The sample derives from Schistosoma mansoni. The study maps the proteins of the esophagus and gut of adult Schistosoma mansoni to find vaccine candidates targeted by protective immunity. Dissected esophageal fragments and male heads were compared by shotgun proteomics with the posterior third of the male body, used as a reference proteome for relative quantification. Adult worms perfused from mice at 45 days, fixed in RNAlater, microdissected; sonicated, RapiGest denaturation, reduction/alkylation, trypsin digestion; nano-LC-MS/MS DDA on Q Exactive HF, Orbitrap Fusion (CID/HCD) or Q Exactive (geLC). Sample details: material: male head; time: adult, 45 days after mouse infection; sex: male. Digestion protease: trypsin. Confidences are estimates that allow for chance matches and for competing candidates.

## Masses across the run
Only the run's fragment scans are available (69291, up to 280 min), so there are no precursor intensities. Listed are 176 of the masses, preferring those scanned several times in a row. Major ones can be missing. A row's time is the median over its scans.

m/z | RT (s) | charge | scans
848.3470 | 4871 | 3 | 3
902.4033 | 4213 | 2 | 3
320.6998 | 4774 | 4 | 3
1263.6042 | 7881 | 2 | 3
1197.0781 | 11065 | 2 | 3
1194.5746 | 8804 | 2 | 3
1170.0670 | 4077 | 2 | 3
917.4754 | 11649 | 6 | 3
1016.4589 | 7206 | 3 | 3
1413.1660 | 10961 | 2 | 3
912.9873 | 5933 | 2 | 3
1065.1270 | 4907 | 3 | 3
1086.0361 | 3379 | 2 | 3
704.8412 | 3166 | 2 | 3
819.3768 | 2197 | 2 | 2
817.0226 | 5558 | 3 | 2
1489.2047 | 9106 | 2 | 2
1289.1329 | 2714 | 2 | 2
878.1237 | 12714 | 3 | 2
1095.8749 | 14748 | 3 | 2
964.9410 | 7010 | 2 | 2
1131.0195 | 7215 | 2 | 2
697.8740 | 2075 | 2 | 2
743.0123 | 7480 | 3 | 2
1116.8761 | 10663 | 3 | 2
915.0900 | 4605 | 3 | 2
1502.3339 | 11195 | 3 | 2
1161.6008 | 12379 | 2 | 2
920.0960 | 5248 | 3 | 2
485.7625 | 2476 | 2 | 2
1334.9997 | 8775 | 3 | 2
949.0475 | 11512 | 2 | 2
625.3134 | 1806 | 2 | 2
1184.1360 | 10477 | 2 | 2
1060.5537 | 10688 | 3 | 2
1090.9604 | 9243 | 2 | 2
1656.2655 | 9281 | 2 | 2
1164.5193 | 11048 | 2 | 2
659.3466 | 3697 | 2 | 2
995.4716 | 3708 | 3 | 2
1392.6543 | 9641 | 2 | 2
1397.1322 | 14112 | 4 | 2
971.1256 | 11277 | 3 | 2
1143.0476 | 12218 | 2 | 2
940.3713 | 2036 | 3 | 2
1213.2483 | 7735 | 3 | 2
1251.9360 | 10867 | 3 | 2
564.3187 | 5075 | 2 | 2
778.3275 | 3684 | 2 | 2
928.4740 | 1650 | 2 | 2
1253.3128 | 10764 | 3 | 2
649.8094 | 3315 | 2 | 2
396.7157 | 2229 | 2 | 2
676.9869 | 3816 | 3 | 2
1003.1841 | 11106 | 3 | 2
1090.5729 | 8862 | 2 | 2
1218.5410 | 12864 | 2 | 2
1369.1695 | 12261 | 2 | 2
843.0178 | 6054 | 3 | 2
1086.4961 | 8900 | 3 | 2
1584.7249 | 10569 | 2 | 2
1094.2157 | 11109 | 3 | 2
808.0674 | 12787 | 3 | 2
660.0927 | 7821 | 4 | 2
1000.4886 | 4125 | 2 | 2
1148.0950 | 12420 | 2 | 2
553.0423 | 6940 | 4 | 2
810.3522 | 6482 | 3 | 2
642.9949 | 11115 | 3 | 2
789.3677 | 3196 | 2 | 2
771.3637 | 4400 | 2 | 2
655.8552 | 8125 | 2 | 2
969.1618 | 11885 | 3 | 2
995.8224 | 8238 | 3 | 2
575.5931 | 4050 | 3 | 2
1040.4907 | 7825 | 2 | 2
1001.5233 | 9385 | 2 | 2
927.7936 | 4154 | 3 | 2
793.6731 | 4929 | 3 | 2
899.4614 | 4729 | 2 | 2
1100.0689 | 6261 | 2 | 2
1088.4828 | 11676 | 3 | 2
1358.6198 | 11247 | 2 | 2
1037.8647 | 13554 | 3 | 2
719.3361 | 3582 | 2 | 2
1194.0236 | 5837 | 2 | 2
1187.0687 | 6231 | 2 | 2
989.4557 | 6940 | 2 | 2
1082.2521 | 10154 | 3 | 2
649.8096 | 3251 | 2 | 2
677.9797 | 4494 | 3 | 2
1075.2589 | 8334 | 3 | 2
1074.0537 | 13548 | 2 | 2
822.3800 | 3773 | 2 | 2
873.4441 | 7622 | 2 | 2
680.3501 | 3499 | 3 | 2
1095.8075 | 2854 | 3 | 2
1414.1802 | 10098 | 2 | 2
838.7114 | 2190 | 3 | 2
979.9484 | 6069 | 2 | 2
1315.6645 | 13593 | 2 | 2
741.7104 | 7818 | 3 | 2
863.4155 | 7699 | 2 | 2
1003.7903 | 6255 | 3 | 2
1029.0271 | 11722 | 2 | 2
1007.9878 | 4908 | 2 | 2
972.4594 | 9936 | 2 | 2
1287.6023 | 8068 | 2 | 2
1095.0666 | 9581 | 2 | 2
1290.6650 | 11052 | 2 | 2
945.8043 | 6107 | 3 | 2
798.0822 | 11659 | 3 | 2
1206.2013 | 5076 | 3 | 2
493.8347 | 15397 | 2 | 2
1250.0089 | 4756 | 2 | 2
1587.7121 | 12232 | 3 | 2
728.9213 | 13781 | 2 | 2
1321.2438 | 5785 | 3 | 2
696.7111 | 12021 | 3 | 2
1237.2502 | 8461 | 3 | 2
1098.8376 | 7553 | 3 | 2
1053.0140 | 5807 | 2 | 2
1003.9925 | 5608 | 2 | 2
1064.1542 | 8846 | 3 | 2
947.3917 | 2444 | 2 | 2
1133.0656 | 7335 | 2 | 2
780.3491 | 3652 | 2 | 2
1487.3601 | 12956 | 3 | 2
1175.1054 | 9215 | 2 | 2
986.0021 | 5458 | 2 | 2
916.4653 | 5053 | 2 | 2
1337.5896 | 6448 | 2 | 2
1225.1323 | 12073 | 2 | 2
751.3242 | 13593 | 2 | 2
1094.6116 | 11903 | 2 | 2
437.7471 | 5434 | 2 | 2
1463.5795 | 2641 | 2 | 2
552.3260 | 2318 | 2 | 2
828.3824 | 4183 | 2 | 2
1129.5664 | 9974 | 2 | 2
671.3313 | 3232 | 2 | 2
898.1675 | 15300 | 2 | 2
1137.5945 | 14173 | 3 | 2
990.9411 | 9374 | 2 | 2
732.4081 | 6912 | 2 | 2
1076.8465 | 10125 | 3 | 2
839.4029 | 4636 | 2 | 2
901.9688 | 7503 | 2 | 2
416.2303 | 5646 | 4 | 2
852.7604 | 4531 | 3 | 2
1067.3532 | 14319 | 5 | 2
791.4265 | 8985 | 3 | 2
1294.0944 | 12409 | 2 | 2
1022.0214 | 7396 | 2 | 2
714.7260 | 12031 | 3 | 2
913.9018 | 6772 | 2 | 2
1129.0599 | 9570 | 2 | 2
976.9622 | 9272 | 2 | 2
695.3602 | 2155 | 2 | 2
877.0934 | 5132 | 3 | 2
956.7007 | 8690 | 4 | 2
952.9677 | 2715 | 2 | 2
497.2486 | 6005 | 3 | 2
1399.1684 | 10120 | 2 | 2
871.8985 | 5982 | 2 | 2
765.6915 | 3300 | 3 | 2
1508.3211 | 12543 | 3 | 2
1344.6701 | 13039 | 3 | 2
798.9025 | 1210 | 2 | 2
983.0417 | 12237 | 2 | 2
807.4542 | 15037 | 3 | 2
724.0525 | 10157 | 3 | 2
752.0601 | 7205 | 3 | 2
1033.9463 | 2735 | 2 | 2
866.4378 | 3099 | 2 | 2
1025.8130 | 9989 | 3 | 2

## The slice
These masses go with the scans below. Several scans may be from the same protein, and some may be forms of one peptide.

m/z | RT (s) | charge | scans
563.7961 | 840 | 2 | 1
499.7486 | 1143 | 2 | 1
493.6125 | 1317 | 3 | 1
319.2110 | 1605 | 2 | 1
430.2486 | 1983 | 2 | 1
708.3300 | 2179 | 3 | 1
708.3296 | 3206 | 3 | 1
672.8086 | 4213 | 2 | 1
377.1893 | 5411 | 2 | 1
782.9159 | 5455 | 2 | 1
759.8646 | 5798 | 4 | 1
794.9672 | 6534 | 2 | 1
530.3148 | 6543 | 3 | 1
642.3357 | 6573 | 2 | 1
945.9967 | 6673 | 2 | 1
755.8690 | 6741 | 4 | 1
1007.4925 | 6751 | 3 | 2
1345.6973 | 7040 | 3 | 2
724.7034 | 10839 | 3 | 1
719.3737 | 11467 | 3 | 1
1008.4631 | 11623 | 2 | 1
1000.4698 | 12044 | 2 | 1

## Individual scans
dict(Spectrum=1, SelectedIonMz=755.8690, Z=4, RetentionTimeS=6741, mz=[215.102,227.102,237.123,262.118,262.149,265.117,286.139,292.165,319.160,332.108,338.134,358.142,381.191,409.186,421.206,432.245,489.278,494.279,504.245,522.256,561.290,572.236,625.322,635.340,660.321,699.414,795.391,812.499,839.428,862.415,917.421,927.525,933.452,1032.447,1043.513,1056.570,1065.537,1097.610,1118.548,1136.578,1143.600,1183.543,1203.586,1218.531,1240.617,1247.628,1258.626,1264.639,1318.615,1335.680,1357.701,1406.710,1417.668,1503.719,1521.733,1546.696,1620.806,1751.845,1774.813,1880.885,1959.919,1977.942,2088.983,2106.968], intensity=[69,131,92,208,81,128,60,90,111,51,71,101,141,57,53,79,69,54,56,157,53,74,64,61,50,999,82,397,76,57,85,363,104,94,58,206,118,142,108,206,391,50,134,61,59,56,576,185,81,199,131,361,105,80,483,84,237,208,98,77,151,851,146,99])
Best candidate: GFGFITYKEPEMVDAAQANRPHEIDGK
ID confidence: 99%
Matched peaks: 319.160 is y3 | 432.245 is y4 | 561.290 is y5 | 795.391 is y7 | 1065.537 is y9 | 1136.578 is y10 | 1264.639 is y11 | 1335.680 is y12 | 1406.710 is y13 | 1521.733 is y14 | 1620.806 is y15 | 1751.845 is y16 | 1880.885 is y17 | 1977.942 is y18 | 2106.968 is y19 | 262.118 is b3 | 409.186 is b4 | 1043.513 is b9 | 1503.719 is y14-H2O | 1959.919 is y18-H2O | 2088.983 is y19-H2O | 381.191 is a4 | 215.102 is internal VD | 227.102 is internal EP | 237.123 is internal TY-CO | 265.117 is internal TY | 286.139 is internal VDA | 292.165 is internal YK | 358.142 is internal PEM | 421.206 is internal YKE | 522.256 is internal TYKE | 572.236 is internal PEMVD

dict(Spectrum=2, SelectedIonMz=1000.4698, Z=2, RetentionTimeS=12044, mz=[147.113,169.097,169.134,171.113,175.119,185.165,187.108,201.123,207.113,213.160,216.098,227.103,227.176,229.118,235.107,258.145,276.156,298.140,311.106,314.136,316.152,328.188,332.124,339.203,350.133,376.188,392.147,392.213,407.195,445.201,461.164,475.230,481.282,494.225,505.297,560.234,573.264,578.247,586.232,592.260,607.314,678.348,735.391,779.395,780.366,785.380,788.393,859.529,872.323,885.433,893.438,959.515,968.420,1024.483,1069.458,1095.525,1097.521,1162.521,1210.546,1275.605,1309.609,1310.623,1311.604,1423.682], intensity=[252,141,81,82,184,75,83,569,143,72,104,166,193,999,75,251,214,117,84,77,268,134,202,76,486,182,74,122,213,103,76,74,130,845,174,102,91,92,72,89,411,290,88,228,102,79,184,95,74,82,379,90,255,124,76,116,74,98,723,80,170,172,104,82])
Best candidate: VEFSDLVDAMNTALSMEK
ID confidence: 99%
Matched peaks: 147.113 is y1 | 276.156 is y2 | 407.195 is y3 | 494.225 is y4 | 607.314 is y5 | 678.348 is y6 | 779.395 is y7 | 893.438 is y8 | 1024.483 is y9 | 1095.525 is y10 | 1210.546 is y11 | 1309.609 is y12 | 229.118 is b2 | 376.188 is b3 | 578.247 is b5 | 258.145 is y2-H2O | 560.234 is b5-H2O | 201.123 is a2 | 185.165 is internal LV-CO | 207.113 is internal FS-CO | 213.160 is internal LV | 216.098 is internal NT | 235.107 is internal FS | 298.140 is internal SDL-H2O | 316.152 is internal SDL | 328.188 is internal DLV | 332.124 is internal FSD-H2O | 350.133 is internal FSD | 1310.623 is y12 M+1

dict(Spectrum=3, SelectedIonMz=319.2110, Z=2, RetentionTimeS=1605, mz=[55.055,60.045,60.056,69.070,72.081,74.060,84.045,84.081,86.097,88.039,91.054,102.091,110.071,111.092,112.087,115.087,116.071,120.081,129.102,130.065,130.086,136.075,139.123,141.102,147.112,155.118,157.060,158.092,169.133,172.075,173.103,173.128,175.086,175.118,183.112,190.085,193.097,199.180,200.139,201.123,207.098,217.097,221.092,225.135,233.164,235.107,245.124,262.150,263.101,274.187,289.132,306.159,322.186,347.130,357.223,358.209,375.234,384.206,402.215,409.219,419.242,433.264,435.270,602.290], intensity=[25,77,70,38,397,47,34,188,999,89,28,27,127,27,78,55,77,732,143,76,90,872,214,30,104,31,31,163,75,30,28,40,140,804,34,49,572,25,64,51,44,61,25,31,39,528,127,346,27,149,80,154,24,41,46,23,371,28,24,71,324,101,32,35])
Best candidate: unassigned

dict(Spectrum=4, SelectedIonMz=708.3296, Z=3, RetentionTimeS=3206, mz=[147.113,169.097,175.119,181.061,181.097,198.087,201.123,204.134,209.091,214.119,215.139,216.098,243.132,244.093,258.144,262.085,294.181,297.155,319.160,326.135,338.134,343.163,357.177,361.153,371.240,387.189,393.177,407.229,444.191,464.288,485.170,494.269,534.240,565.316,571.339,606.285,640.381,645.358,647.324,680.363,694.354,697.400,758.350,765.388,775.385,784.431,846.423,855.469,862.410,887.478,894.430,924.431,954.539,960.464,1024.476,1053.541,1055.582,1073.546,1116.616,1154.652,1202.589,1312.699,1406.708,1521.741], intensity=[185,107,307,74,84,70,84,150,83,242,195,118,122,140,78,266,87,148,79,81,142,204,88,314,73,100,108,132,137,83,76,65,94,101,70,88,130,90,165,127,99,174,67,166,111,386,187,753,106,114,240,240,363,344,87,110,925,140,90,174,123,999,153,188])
Relative to scan 1, this peptide measures about 897.48 Da lighter. Shared peaks include scan 1's y3, y13 and y14.
Best candidate: EPEM[Oxidation]VDAAQANRPHEIDGK
ID confidence: 90%
Matched peaks: 147.113 is y1 | 204.134 is y2 | 319.160 is y3 | 1406.708 is y13 | 1521.741 is y14 | 209.091 is b2-H2O | 338.134 is b3-H2O | 485.170 is b4-H2O
Probably mixed in: VNELNAQLEEEK, charge 2, m/z 708.36; its peaks: 214.119 is b2 | 343.163 is b3 | 534.240 is y4 | 647.324 is y5 | 775.385 is y6 | 846.423 is y7 | 960.464 is y8 | 1073.546 is y9 | 1202.589 is y10

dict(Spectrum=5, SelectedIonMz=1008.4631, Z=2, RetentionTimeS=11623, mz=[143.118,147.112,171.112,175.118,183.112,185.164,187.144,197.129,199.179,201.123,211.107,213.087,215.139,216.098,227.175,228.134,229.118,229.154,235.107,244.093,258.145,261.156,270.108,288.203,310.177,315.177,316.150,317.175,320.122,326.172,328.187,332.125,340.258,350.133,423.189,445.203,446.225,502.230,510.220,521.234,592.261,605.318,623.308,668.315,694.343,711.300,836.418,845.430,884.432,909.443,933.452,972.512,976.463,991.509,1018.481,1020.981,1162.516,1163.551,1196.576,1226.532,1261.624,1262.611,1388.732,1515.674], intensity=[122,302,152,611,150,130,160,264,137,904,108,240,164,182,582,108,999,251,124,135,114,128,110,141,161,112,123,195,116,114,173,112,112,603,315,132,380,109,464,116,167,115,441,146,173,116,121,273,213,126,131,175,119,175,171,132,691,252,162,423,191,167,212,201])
Compared with scan 2, this peptide measures about 15.99 Da heavier. Recurring here: scan 2's b2 and y1. Moved by the same mass: that scan's y3 to 423.189, y4 to 510.220, y5 to 623.308, y6 to 694.343, y8 to 909.443.
Best candidate: VEFSDLVDAMNTALSM[Oxidation]EK
ID confidence: 99%
Matched peaks: 147.112 is y1 | 423.189 is y3 | 510.220 is y4 | 623.308 is y5 | 694.343 is y6 | 909.443 is y8 | 1226.532 is y11 | 229.118 is b2 | 976.463 is b9 | 258.145 is y2-H2O | 446.225 is y4-CH4SO | 845.430 is y8-CH4SO | 211.107 is b2-H2O | 445.203 is b4-H2O | 201.123 is a2 | 316.150 is internal SDL | 328.187 is internal DLV | 332.125 is internal FSD-H2O | 350.133 is internal FSD

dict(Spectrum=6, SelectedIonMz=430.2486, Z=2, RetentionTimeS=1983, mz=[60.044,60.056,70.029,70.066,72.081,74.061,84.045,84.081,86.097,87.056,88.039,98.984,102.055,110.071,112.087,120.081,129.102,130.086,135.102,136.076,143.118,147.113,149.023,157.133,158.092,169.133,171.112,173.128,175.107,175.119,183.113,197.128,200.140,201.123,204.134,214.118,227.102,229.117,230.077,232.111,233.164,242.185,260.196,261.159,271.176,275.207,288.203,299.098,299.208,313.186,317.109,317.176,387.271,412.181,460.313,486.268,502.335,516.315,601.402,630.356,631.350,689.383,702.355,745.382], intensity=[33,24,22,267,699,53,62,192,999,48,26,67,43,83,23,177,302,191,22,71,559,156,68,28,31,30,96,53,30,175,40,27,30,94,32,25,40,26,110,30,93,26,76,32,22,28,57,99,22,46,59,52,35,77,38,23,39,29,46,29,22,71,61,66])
Best candidate: AVNDSLLK
ID confidence: 95%
Matched peaks: 147.113 is y1 | 260.196 is y2 | 460.313 is y4 | 689.383 is y6 | 171.112 is b2 | 129.102 is y1-H2O | 130.086 is y1-NH3 | 242.185 is y2-H2O | 143.118 is a2 | 173.128 is internal SL-CO | 183.113 is internal SL-H2O | 201.123 is internal SL | 214.118 is internal VN | 230.077 is internal ND | 299.098 is internal NDS-H2O | 317.109 is internal NDS | 60.044 is S immonium | 72.081 is V immonium | 84.081 is K-NH3 immonium | 86.097 is L/I immonium | 87.056 is N immonium | 88.039 is D immonium

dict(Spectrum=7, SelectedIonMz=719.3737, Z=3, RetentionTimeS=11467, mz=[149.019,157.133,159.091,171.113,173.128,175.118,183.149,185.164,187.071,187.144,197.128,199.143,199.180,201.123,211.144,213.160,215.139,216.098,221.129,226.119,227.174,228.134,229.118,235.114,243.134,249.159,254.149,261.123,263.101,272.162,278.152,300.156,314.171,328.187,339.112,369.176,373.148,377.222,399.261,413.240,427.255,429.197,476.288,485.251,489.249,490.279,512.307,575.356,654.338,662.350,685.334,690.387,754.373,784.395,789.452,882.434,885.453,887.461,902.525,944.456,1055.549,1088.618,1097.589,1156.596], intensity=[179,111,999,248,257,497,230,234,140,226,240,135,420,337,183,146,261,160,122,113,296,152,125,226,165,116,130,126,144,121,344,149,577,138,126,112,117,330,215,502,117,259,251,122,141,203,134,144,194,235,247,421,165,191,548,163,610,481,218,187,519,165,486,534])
Best candidate: LKDFYSQWGEIVDVVVMK
ID confidence: 99%
Matched peaks: 278.152 is y2 | 377.222 is y3 | 476.288 is y4 | 575.356 is y5 | 690.387 is y6 | 789.452 is y7 | 902.525 is y8 | 1088.618 is y10 | 754.373 is b6 | 882.434 is b7 | 261.123 is y2-NH3 | 369.176 is b6-NH3^2+ | 300.156 is internal GEI | 314.171 is internal VDV | 328.187 is internal IVD | 373.148 is internal WGE | 413.240 is internal VDVV | 427.255 is internal IVDV | 159.091 is W immonium

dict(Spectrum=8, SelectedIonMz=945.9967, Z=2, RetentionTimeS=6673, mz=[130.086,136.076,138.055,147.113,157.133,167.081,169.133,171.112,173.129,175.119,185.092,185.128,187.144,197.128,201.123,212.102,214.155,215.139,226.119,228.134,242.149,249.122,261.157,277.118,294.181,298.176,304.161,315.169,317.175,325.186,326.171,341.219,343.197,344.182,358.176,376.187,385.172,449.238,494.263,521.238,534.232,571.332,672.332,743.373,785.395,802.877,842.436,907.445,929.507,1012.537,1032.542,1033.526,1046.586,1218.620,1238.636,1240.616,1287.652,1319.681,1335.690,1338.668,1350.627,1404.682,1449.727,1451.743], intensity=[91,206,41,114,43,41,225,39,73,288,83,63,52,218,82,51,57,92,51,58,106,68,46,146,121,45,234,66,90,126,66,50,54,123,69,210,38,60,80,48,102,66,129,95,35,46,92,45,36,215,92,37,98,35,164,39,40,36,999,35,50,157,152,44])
Best candidate: QLTVNPPEGIVAGPVDER
ID confidence: 99%
Matched peaks: 175.119 is y1 | 304.161 is y2 | 672.332 is y6 | 743.373 is y7 | 842.436 is y8 | 1012.537 is y10 | 1238.636 is y12 | 1335.690 is y13 | 1449.727 is y14 | 242.149 is b2 | 343.197 is b3 | 325.186 is b3-H2O | 326.171 is b3-NH3 | 1032.542 is b10-NH3 | 214.155 is a2 | 169.133 is internal PV-CO | 171.112 is internal GI | 173.129 is internal TV-CO | 187.144 is internal LT-CO | 197.128 is internal PV | 201.123 is internal TV | 212.102 is internal NP | 215.139 is internal LT | 226.119 is internal AGP | 228.134 is internal VAG | 315.169 is internal TVN | 341.219 is internal GIVA | 494.263 is internal PPEGI

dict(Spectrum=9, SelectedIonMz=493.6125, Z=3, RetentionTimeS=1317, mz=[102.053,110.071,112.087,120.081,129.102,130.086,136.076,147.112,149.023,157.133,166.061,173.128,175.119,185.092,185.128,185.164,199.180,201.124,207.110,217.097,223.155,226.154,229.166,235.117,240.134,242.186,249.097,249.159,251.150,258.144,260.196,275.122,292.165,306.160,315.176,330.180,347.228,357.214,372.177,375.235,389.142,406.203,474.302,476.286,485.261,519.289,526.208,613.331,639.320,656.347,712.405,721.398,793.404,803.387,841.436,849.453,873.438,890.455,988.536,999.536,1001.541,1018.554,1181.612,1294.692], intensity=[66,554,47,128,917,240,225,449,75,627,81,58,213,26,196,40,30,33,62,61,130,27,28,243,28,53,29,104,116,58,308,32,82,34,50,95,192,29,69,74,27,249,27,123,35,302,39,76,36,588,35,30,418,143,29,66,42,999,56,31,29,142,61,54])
Best candidate: AILYKPHHIGSSR
ID confidence: 99%
Matched peaks: 175.119 is y1 | 406.203 is y4 | 519.289 is y5 | 656.347 is y6 | 793.404 is y7 | 890.455 is y8 | 1018.554 is y9 | 1181.612 is y10 | 1294.692 is y11 | 185.128 is b2 | 639.320 is y6-NH3 | 873.438 is y8-NH3 | 157.133 is a2 | 223.155 is internal HI-CO | 226.154 is internal KP | 235.117 is internal PH | 240.134 is internal IGS-H2O | 251.150 is internal HI | 258.144 is internal IGS | 292.165 is internal YK | 372.177 is internal PHH | 485.261 is internal PHHI | 110.071 is H immonium | 112.087 is R-NH3 immonium | 136.076 is Y immonium

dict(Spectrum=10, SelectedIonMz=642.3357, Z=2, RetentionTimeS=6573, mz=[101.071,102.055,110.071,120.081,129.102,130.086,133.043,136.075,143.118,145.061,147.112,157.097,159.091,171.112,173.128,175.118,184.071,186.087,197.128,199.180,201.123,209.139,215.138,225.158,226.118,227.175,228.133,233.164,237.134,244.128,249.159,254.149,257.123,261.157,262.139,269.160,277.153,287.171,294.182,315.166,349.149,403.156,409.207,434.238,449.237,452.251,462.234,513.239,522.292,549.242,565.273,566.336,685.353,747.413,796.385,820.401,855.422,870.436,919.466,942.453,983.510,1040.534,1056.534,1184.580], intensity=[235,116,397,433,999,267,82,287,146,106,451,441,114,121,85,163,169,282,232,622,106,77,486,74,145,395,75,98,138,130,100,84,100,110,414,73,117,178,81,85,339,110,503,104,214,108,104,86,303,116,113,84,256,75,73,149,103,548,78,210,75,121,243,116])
Best candidate: VGSGLGQYLFDK
ID confidence: 99%
Matched peaks: 147.112 is y1 | 262.139 is y2 | 409.207 is y3 | 522.292 is y4 | 685.353 is y5 | 870.436 is y7 | 983.510 is y8 | 1040.534 is y9 | 157.097 is b2 | 244.128 is b3 | 130.086 is y1-NH3 | 796.385 is y6-NH3 | 226.118 is b3-H2O | 129.102 is a2 | 143.118 is internal GL-CO | 145.061 is internal GS | 171.112 is internal GL | 186.087 is internal GQ | 228.133 is internal GLG | 233.164 is internal LF-CO | 249.159 is internal YL-CO | 261.157 is internal LF | 277.153 is internal YL | 315.166 is internal GSGL | 349.149 is internal GQY | 462.234 is internal LGQY | 101.071 is Q immonium | 120.081 is F immonium | 136.075 is Y immonium

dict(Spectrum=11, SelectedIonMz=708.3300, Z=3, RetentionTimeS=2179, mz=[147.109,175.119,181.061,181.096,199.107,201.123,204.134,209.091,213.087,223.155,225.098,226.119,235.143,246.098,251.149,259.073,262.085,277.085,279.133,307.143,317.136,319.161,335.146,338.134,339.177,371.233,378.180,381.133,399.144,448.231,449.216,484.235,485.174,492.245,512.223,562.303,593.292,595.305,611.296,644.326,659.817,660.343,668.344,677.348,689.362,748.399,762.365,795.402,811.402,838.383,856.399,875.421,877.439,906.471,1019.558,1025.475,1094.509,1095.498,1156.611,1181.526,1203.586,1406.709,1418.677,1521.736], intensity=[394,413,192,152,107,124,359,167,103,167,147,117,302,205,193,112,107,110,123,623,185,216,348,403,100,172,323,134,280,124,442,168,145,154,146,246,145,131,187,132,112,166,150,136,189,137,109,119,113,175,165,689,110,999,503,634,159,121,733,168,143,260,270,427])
Same precursor as scan 4, but 17 min earlier. Shared peaks include scan 4's y2, y3, y13 and y14.
Best candidate: EPEM[Oxidation]VDAAQANRPHEIDGK
ID confidence: 90%
Matched peaks: 204.134 is y2 | 319.161 is y3 | 795.402 is y7 | 668.344 is y12^2+ | 1406.709 is y13 | 1521.736 is y14 | 659.817 is y12-NH3^2+ | 875.421 is y16-H2O^2+ | 209.091 is b2-H2O | 338.134 is b3-H2O | 485.174 is b4-H2O | 199.107 is a2

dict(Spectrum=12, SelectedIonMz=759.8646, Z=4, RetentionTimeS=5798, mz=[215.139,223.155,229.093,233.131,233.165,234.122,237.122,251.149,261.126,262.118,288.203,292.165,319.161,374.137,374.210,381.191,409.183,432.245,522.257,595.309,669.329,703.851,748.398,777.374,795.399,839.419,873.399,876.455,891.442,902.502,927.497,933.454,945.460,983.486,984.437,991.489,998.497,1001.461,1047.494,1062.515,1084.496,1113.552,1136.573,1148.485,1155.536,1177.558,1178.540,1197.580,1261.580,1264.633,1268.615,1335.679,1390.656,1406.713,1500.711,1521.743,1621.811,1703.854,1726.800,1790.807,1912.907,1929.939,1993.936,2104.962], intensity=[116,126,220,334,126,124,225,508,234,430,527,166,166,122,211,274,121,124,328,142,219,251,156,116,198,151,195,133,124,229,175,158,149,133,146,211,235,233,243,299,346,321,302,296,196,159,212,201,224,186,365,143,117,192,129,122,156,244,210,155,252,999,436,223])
Compared with scan 1, the neutral mass is about 15.98 Da heavier. Recurring here: that scan's y3, y4, y7, y10, y11, y12, y13 and y14. Moved by the same mass: that scan's y18 to 1993.936.
Best candidate: GFGFITYKEPEM[Oxidation]VDAAQANRPHEIDGK
ID confidence: 90%
Matched peaks: 319.161 is y3 | 432.245 is y4 | 795.399 is y7 | 1136.573 is y10 | 1264.633 is y11 | 1335.679 is y12 | 1406.713 is y13 | 703.851 is y13^2+ | 1521.743 is y14 | 1993.936 is y18 | 262.118 is b3 | 409.183 is b4 | 522.257 is b9^2+ | 777.374 is y7-H2O | 1703.854 is y16-CH4SO | 1929.939 is y18-CH4SO | 2104.962 is y19-H2O | 234.122 is a3 | 381.191 is a4 | 374.137 is internal PEM[Oxidation]

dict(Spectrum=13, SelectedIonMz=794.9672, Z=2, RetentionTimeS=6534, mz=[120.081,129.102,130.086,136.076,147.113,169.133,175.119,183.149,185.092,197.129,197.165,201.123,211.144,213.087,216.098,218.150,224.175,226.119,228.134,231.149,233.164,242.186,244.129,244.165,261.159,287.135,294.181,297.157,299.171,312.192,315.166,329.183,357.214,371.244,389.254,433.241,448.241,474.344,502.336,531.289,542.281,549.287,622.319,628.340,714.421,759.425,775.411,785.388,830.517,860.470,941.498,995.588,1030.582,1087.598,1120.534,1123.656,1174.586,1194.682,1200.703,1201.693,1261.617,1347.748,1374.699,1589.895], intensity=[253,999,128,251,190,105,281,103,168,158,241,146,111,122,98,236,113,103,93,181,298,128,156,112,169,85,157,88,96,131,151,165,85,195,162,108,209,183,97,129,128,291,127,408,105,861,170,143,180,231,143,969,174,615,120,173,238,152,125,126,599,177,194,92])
Best candidate: KLFIGGLTPLTTEAK
ID confidence: 99%
Matched peaks: 147.113 is y1 | 218.150 is y2 | 448.241 is y4 | 549.287 is y5 | 759.425 is y7 | 860.470 is y8 | 1030.582 is y10 | 1087.598 is y11 | 1347.748 is y13 | 242.186 is b2 | 389.254 is b3 | 502.336 is b4 | 830.517 is b8 | 129.102 is y1-H2O | 130.086 is y1-NH3 | 201.123 is y2-NH3 | 329.183 is y3-H2O | 224.175 is b2-H2O | 371.244 is b3-H2O | 474.344 is a4 | 228.134 is internal IGG | 294.181 is internal LTP-H2O | 312.192 is internal LTP | 542.281 is internal PLTTE | 120.081 is F immonium

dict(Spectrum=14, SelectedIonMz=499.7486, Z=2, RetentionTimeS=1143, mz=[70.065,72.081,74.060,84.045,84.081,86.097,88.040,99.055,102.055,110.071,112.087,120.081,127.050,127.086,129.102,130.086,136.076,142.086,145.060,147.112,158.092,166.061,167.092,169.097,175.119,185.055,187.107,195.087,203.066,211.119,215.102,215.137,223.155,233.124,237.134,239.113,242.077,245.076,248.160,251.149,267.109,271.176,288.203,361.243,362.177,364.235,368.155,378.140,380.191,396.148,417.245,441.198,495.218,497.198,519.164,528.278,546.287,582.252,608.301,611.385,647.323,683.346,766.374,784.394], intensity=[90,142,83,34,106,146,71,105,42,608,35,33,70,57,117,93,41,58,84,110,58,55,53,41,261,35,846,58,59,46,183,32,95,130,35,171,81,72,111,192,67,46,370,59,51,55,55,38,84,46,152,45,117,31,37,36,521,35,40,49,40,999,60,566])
Best candidate: DVTHEELR
ID confidence: 99%
Matched peaks: 175.119 is y1 | 288.203 is y2 | 417.245 is y3 | 546.287 is y4 | 683.346 is y5 | 784.394 is y6 | 215.102 is b2 | 582.252 is b5 | 158.092 is y1-NH3 | 271.176 is y2-NH3 | 528.278 is y4-H2O | 88.040 is a1 | 187.107 is a2 | 211.119 is internal TH-CO | 239.113 is internal TH | 267.109 is internal HE | 368.155 is internal THE | 378.140 is internal HEE-H2O | 396.148 is internal HEE | 497.198 is internal THEE | 72.081 is V immonium | 74.060 is T immonium | 84.045 is E-H2O immonium | 86.097 is L/I immonium | 102.055 is E immonium | 110.071 is H immonium | 112.087 is R-NH3 immonium

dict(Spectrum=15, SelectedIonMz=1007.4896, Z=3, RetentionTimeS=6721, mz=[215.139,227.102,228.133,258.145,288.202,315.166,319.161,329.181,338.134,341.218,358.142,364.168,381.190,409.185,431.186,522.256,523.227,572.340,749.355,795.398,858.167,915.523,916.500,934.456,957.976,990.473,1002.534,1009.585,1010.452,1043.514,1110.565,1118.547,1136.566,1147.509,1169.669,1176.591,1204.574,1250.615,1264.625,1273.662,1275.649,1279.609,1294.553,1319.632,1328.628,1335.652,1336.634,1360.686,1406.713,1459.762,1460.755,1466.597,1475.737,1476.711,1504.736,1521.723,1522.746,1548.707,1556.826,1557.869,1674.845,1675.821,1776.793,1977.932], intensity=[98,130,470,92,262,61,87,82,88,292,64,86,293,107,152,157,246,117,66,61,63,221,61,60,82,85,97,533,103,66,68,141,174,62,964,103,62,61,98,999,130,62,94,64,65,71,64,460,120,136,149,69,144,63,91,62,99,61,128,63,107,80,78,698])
Same neutral mass as scan 1, at another charge and at about the same time. The peaks in common include that scan's y3, y7, y10, y11, y12, y13, y14 and y18.
Best candidate: GFGFITYKEPEMVDAAQANRPHEIDGK
ID confidence: 90%
Matched peaks: 319.161 is y3 | 795.398 is y7 | 1136.566 is y10 | 1264.625 is y11 | 1335.652 is y12 | 1406.713 is y13 | 1521.723 is y14 | 1977.932 is y18 | 409.185 is b4 | 1043.514 is b9 | 522.256 is b9^2+ | 934.456 is y8-NH3 | 1118.547 is y10-H2O | 1504.736 is y14-NH3 | 381.190 is a4
Probably mixed in: NILSQVSPSSSPLQTETVK, charge 2, m/z 1008.04; its peaks: 228.133 is b2 | 341.218 is b3 | 1002.534 is y9 | 1273.662 is y12 | 1360.686 is y13 | 1459.762 is y14 | 1674.845 is y16

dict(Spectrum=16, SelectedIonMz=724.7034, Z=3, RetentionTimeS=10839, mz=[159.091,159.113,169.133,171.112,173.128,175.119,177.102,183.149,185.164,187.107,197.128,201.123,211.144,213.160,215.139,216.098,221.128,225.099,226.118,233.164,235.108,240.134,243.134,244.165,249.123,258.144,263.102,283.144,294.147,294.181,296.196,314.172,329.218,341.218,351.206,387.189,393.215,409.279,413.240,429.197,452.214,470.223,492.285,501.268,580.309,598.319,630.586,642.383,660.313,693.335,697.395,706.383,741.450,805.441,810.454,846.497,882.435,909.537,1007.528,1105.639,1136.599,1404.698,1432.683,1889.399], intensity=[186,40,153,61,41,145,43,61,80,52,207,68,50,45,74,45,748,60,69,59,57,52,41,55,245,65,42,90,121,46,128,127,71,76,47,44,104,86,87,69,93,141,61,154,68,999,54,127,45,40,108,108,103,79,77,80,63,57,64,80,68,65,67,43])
Compared with scan 7, the neutral mass is about 15.99 Da heavier. Recurring here: scan 7's b7. Moved by the same mass: that scan's y2 to 294.147, y3 to 393.215, y4 to 492.285, y6 to 706.383, y7 to 805.441.
Best candidate: LKDFYSQWGEIVDVVVM[Oxidation]K
ID confidence: 90%
Matched peaks: 294.147 is y2 | 393.215 is y3 | 492.285 is y4 | 706.383 is y6 | 805.441 is y7 | 882.435 is b7 | 642.383 is y6-CH4SO | 741.450 is y7-CH4SO | 329.218 is a3 | 159.091 is W immonium

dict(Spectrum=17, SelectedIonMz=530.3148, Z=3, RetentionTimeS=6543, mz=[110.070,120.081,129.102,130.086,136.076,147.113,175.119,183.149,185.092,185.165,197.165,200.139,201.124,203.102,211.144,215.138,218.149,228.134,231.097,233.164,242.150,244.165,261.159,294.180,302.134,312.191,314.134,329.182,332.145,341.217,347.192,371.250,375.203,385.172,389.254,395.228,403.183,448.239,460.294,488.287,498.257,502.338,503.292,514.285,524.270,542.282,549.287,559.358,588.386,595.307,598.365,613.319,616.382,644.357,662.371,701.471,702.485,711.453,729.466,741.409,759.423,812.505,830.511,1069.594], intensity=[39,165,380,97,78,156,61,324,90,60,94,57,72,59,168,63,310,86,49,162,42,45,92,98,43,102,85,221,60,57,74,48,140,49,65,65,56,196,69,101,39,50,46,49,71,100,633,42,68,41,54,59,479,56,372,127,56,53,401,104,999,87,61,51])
Same neutral mass as scan 13, in a different charge state and at about the same time. Shared peaks include that scan's b3, b4, b8, y1, y2, y4, y5 and y7.
Best candidate: KLFIGGLTPLTTEAK
ID confidence: 99%
Matched peaks: 147.113 is y1 | 218.149 is y2 | 347.192 is y3 | 448.239 is y4 | 549.287 is y5 | 662.371 is y6 | 759.423 is y7 | 389.254 is b3 | 502.338 is b4 | 559.358 is b5 | 616.382 is b6 | 729.466 is b7 | 830.511 is b8 | 129.102 is y1-H2O | 130.086 is y1-NH3 | 200.139 is y2-H2O | 201.124 is y2-NH3 | 329.182 is y3-H2O | 644.357 is y6-H2O | 741.409 is y7-H2O | 1069.594 is y11-H2O | 598.365 is b6-H2O | 711.453 is b7-H2O | 812.505 is b8-H2O | 588.386 is a6 | 701.471 is a7 | 183.149 is internal PL-CO | 185.092 is internal TT-H2O | 203.102 is internal TT | 211.144 is internal PL | 215.138 is internal LT | 228.134 is internal IGG | 231.097 is internal TE | 233.164 is internal LF-CO | 261.159 is internal LF | 294.180 is internal LTP-H2O | 302.134 is internal TEA | 312.191 is internal LTP | 314.134 is internal TTE-H2O | 332.145 is internal TTE | 341.217 is internal IGGL | 375.203 is internal FIGG | 403.183 is internal TTEA | 542.282 is internal PLTTE | 613.319 is internal PLTTEA | 120.081 is F immonium

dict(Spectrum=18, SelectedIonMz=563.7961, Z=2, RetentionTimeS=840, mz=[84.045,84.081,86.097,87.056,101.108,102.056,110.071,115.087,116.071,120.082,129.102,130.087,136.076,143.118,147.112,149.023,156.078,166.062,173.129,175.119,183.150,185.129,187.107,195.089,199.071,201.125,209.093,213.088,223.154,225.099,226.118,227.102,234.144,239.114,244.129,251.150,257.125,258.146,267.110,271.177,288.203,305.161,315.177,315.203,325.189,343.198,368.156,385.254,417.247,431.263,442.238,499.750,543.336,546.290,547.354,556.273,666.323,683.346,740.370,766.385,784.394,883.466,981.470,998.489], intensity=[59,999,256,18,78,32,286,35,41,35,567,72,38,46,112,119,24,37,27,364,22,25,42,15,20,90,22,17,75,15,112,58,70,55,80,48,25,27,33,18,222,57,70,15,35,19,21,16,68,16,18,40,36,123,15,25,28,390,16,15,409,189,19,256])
Compared with scan 14, the neutral mass is about 128.10 Da heavier. The peaks in common include that scan's y1, y2, y3, y4, y5 and y6. Shifted by that mass: that scan's b2 to 343.198 (b3 here).
Best candidate: KDVTHEELR
ID confidence: 99%
Matched peaks: 175.119 is y1 | 288.203 is y2 | 417.247 is y3 | 546.290 is y4 | 683.346 is y5 | 784.394 is y6 | 883.466 is y7 | 442.238 is y7^2+ | 998.489 is y8 | 499.750 is y8^2+ | 244.129 is b2 | 343.198 is b3 | 271.177 is y2-NH3 | 666.323 is y5-NH3 | 766.385 is y6-H2O | 981.470 is y8-NH3 | 226.118 is b2-H2O | 227.102 is b2-NH3 | 325.189 is b3-H2O | 101.108 is a1 | 315.203 is a3 | 173.129 is internal VT-CO | 201.125 is internal VT | 239.114 is internal TH | 267.110 is internal HE | 368.156 is internal THE | 84.045 is E-H2O immonium | 84.081 is K-NH3 immonium | 86.097 is L/I immonium | 102.056 is E immonium | 110.071 is H immonium

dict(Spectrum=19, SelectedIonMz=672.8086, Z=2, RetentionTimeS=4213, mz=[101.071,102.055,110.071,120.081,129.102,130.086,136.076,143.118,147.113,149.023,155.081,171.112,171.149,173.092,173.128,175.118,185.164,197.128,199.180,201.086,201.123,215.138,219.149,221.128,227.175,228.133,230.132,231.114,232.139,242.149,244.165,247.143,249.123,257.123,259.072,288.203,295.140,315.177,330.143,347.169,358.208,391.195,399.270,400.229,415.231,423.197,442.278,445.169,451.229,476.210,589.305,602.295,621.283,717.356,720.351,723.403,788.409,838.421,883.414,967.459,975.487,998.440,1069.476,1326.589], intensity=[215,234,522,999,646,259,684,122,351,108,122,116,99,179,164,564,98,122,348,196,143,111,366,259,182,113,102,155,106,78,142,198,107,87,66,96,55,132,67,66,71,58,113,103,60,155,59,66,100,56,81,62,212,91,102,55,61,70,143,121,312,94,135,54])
Best candidate: QFADYVTETDR
ID confidence: 99%
Matched peaks: 175.118 is y1 | 391.195 is y3 | 621.283 is y5 | 720.351 is y6 | 883.414 is y7 | 998.440 is y8 | 1069.476 is y9 | 347.169 is b3 | 330.143 is b3-NH3 | 445.169 is b4-NH3 | 101.071 is a1 | 102.055 is E immonium | 120.081 is F immonium | 136.076 is Y immonium

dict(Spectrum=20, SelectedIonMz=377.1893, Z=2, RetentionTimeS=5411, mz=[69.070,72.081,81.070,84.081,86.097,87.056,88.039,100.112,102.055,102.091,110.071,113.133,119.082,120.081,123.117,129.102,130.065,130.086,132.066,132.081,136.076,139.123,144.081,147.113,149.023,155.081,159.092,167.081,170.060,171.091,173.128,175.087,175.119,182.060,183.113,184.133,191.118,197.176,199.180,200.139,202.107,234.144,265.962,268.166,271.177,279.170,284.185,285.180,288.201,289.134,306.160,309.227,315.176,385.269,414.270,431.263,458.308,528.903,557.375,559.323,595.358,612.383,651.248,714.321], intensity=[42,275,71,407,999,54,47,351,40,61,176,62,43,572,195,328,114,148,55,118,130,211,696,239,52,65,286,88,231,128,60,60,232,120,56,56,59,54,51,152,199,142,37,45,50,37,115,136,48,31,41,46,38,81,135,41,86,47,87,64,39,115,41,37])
Best candidate: no confident match

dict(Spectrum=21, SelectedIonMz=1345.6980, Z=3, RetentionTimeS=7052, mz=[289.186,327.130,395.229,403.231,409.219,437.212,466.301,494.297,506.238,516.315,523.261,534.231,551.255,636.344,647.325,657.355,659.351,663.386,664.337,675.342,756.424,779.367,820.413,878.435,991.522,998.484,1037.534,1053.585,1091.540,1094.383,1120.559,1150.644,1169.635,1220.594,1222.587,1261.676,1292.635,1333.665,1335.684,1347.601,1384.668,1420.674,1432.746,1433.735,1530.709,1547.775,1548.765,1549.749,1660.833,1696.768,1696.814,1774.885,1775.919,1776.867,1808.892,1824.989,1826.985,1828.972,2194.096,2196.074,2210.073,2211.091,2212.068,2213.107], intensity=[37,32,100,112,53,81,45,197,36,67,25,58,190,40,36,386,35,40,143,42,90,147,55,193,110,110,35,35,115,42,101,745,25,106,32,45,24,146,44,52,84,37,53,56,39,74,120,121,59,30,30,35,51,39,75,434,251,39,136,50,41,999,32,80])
Best candidate: none found

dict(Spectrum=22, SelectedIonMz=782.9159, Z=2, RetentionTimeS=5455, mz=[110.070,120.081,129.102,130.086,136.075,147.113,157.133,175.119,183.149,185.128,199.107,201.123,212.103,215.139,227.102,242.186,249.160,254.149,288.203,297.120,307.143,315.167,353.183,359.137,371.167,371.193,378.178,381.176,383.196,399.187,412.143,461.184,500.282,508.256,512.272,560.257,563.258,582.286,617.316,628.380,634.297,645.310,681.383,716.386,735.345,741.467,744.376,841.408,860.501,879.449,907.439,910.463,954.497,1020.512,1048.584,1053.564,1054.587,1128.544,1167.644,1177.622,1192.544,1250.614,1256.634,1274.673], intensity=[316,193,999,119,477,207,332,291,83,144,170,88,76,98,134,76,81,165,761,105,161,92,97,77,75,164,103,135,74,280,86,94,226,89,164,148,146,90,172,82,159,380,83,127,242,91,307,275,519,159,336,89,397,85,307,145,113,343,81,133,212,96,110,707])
Best candidate: [Gln->pyro-Glu]-QTSVLVIC[Carbamidomethyl]HQAVAR
ID confidence: 90%
Matched peaks: 175.119 is y1 | 681.383 is y6 | 841.408 is y7 | 954.497 is y8 | 1053.564 is y9 | 399.187 is b4 | 512.272 is b5 | 381.176 is b4-H2O | 371.193 is a4 | 110.070 is H immonium

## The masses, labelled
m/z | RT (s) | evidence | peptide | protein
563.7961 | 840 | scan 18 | KDVTHEELR | Putative heterogeneous nuclear ribonucleoprotein (A0A3Q0KG14)
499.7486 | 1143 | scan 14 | DVTHEELR | Putative heterogeneous nuclear ribonucleoprotein (A0A3Q0KG14)
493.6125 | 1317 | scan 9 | AILYKPHHIGSSR | Putative heterogeneous nuclear ribonucleoprotein (A0A3Q0KG14)
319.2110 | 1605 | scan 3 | unassigned | -
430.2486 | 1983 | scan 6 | AVNDSLLK | Ferritin (G4VBG5)
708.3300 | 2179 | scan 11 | EPEM[Oxidation]VDAAQANRPHEIDGK | Putative heterogeneous nuclear ribonucleoprotein (A0A3Q0KG14)
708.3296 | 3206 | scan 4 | EPEM[Oxidation]VDAAQANRPHEIDGK | Putative heterogeneous nuclear ribonucleoprotein (A0A3Q0KG14)
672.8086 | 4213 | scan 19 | QFADYVTETDR | Ferritin (G4VBG5) (or a close relative)
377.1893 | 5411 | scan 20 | unassigned | -
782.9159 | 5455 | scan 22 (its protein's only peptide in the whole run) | [Gln->pyro-Glu]-QTSVLVIC[Carbamidomethyl]HQAVAR | Putative 6-phosphofructo-2-kinase/fructose-2,6-bisphosph at ase (G4VSL5) (rests on one peptide)
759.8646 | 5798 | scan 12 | GFGFITYKEPEM[Oxidation]VDAAQANRPHEIDGK | Putative heterogeneous nuclear ribonucleoprotein (A0A3Q0KG14)
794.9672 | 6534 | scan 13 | KLFIGGLTPLTTEAK | Putative heterogeneous nuclear ribonucleoprotein (A0A3Q0KG14)
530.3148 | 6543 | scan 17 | KLFIGGLTPLTTEAK | Putative heterogeneous nuclear ribonucleoprotein (A0A3Q0KG14)
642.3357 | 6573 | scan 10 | VGSGLGQYLFDK | Ferritin (G4VBG5)
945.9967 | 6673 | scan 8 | QLTVNPPEGIVAGPVDER | Ubiquitin-conjugating enzyme E2 G2 (G4LWV8)
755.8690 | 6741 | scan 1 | GFGFITYKEPEMVDAAQANRPHEIDGK | Putative heterogeneous nuclear ribonucleoprotein (A0A3Q0KG14)
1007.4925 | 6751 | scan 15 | GFGFITYKEPEMVDAAQANRPHEIDGK | Putative heterogeneous nuclear ribonucleoprotein (A0A3Q0KG14)
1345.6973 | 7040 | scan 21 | unassigned | -
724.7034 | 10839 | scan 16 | LKDFYSQWGEIVDVVVM[Oxidation]K | Putative heterogeneous nuclear ribonucleoprotein (A0A3Q0KG14)
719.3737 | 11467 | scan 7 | LKDFYSQWGEIVDVVVMK | Putative heterogeneous nuclear ribonucleoprotein (A0A3Q0KG14)
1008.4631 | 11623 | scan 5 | VEFSDLVDAMNTALSM[Oxidation]EK | Ferritin (G4VBG5)
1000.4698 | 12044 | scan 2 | VEFSDLVDAMNTALSMEK | Ferritin (G4VBG5)

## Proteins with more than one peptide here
- Scans 1, 4, 7, 9, 11, 12, 13, 14, 15, 16, 17 and 18: 7 peptides of Putative heterogeneous nuclear ribonucleoprotein (A0A3Q0KG14). These scans cover residues 18-50, 59-85, 117-125 and 165-177 of its 315 residues.
- Scans 2, 5, 6, 10 and 19: 4 peptides of Ferritin (G4VBG5). These scans cover residues 98-123 and 154-176 of its 181 residues. 1 of the peptides could also come from a close relative.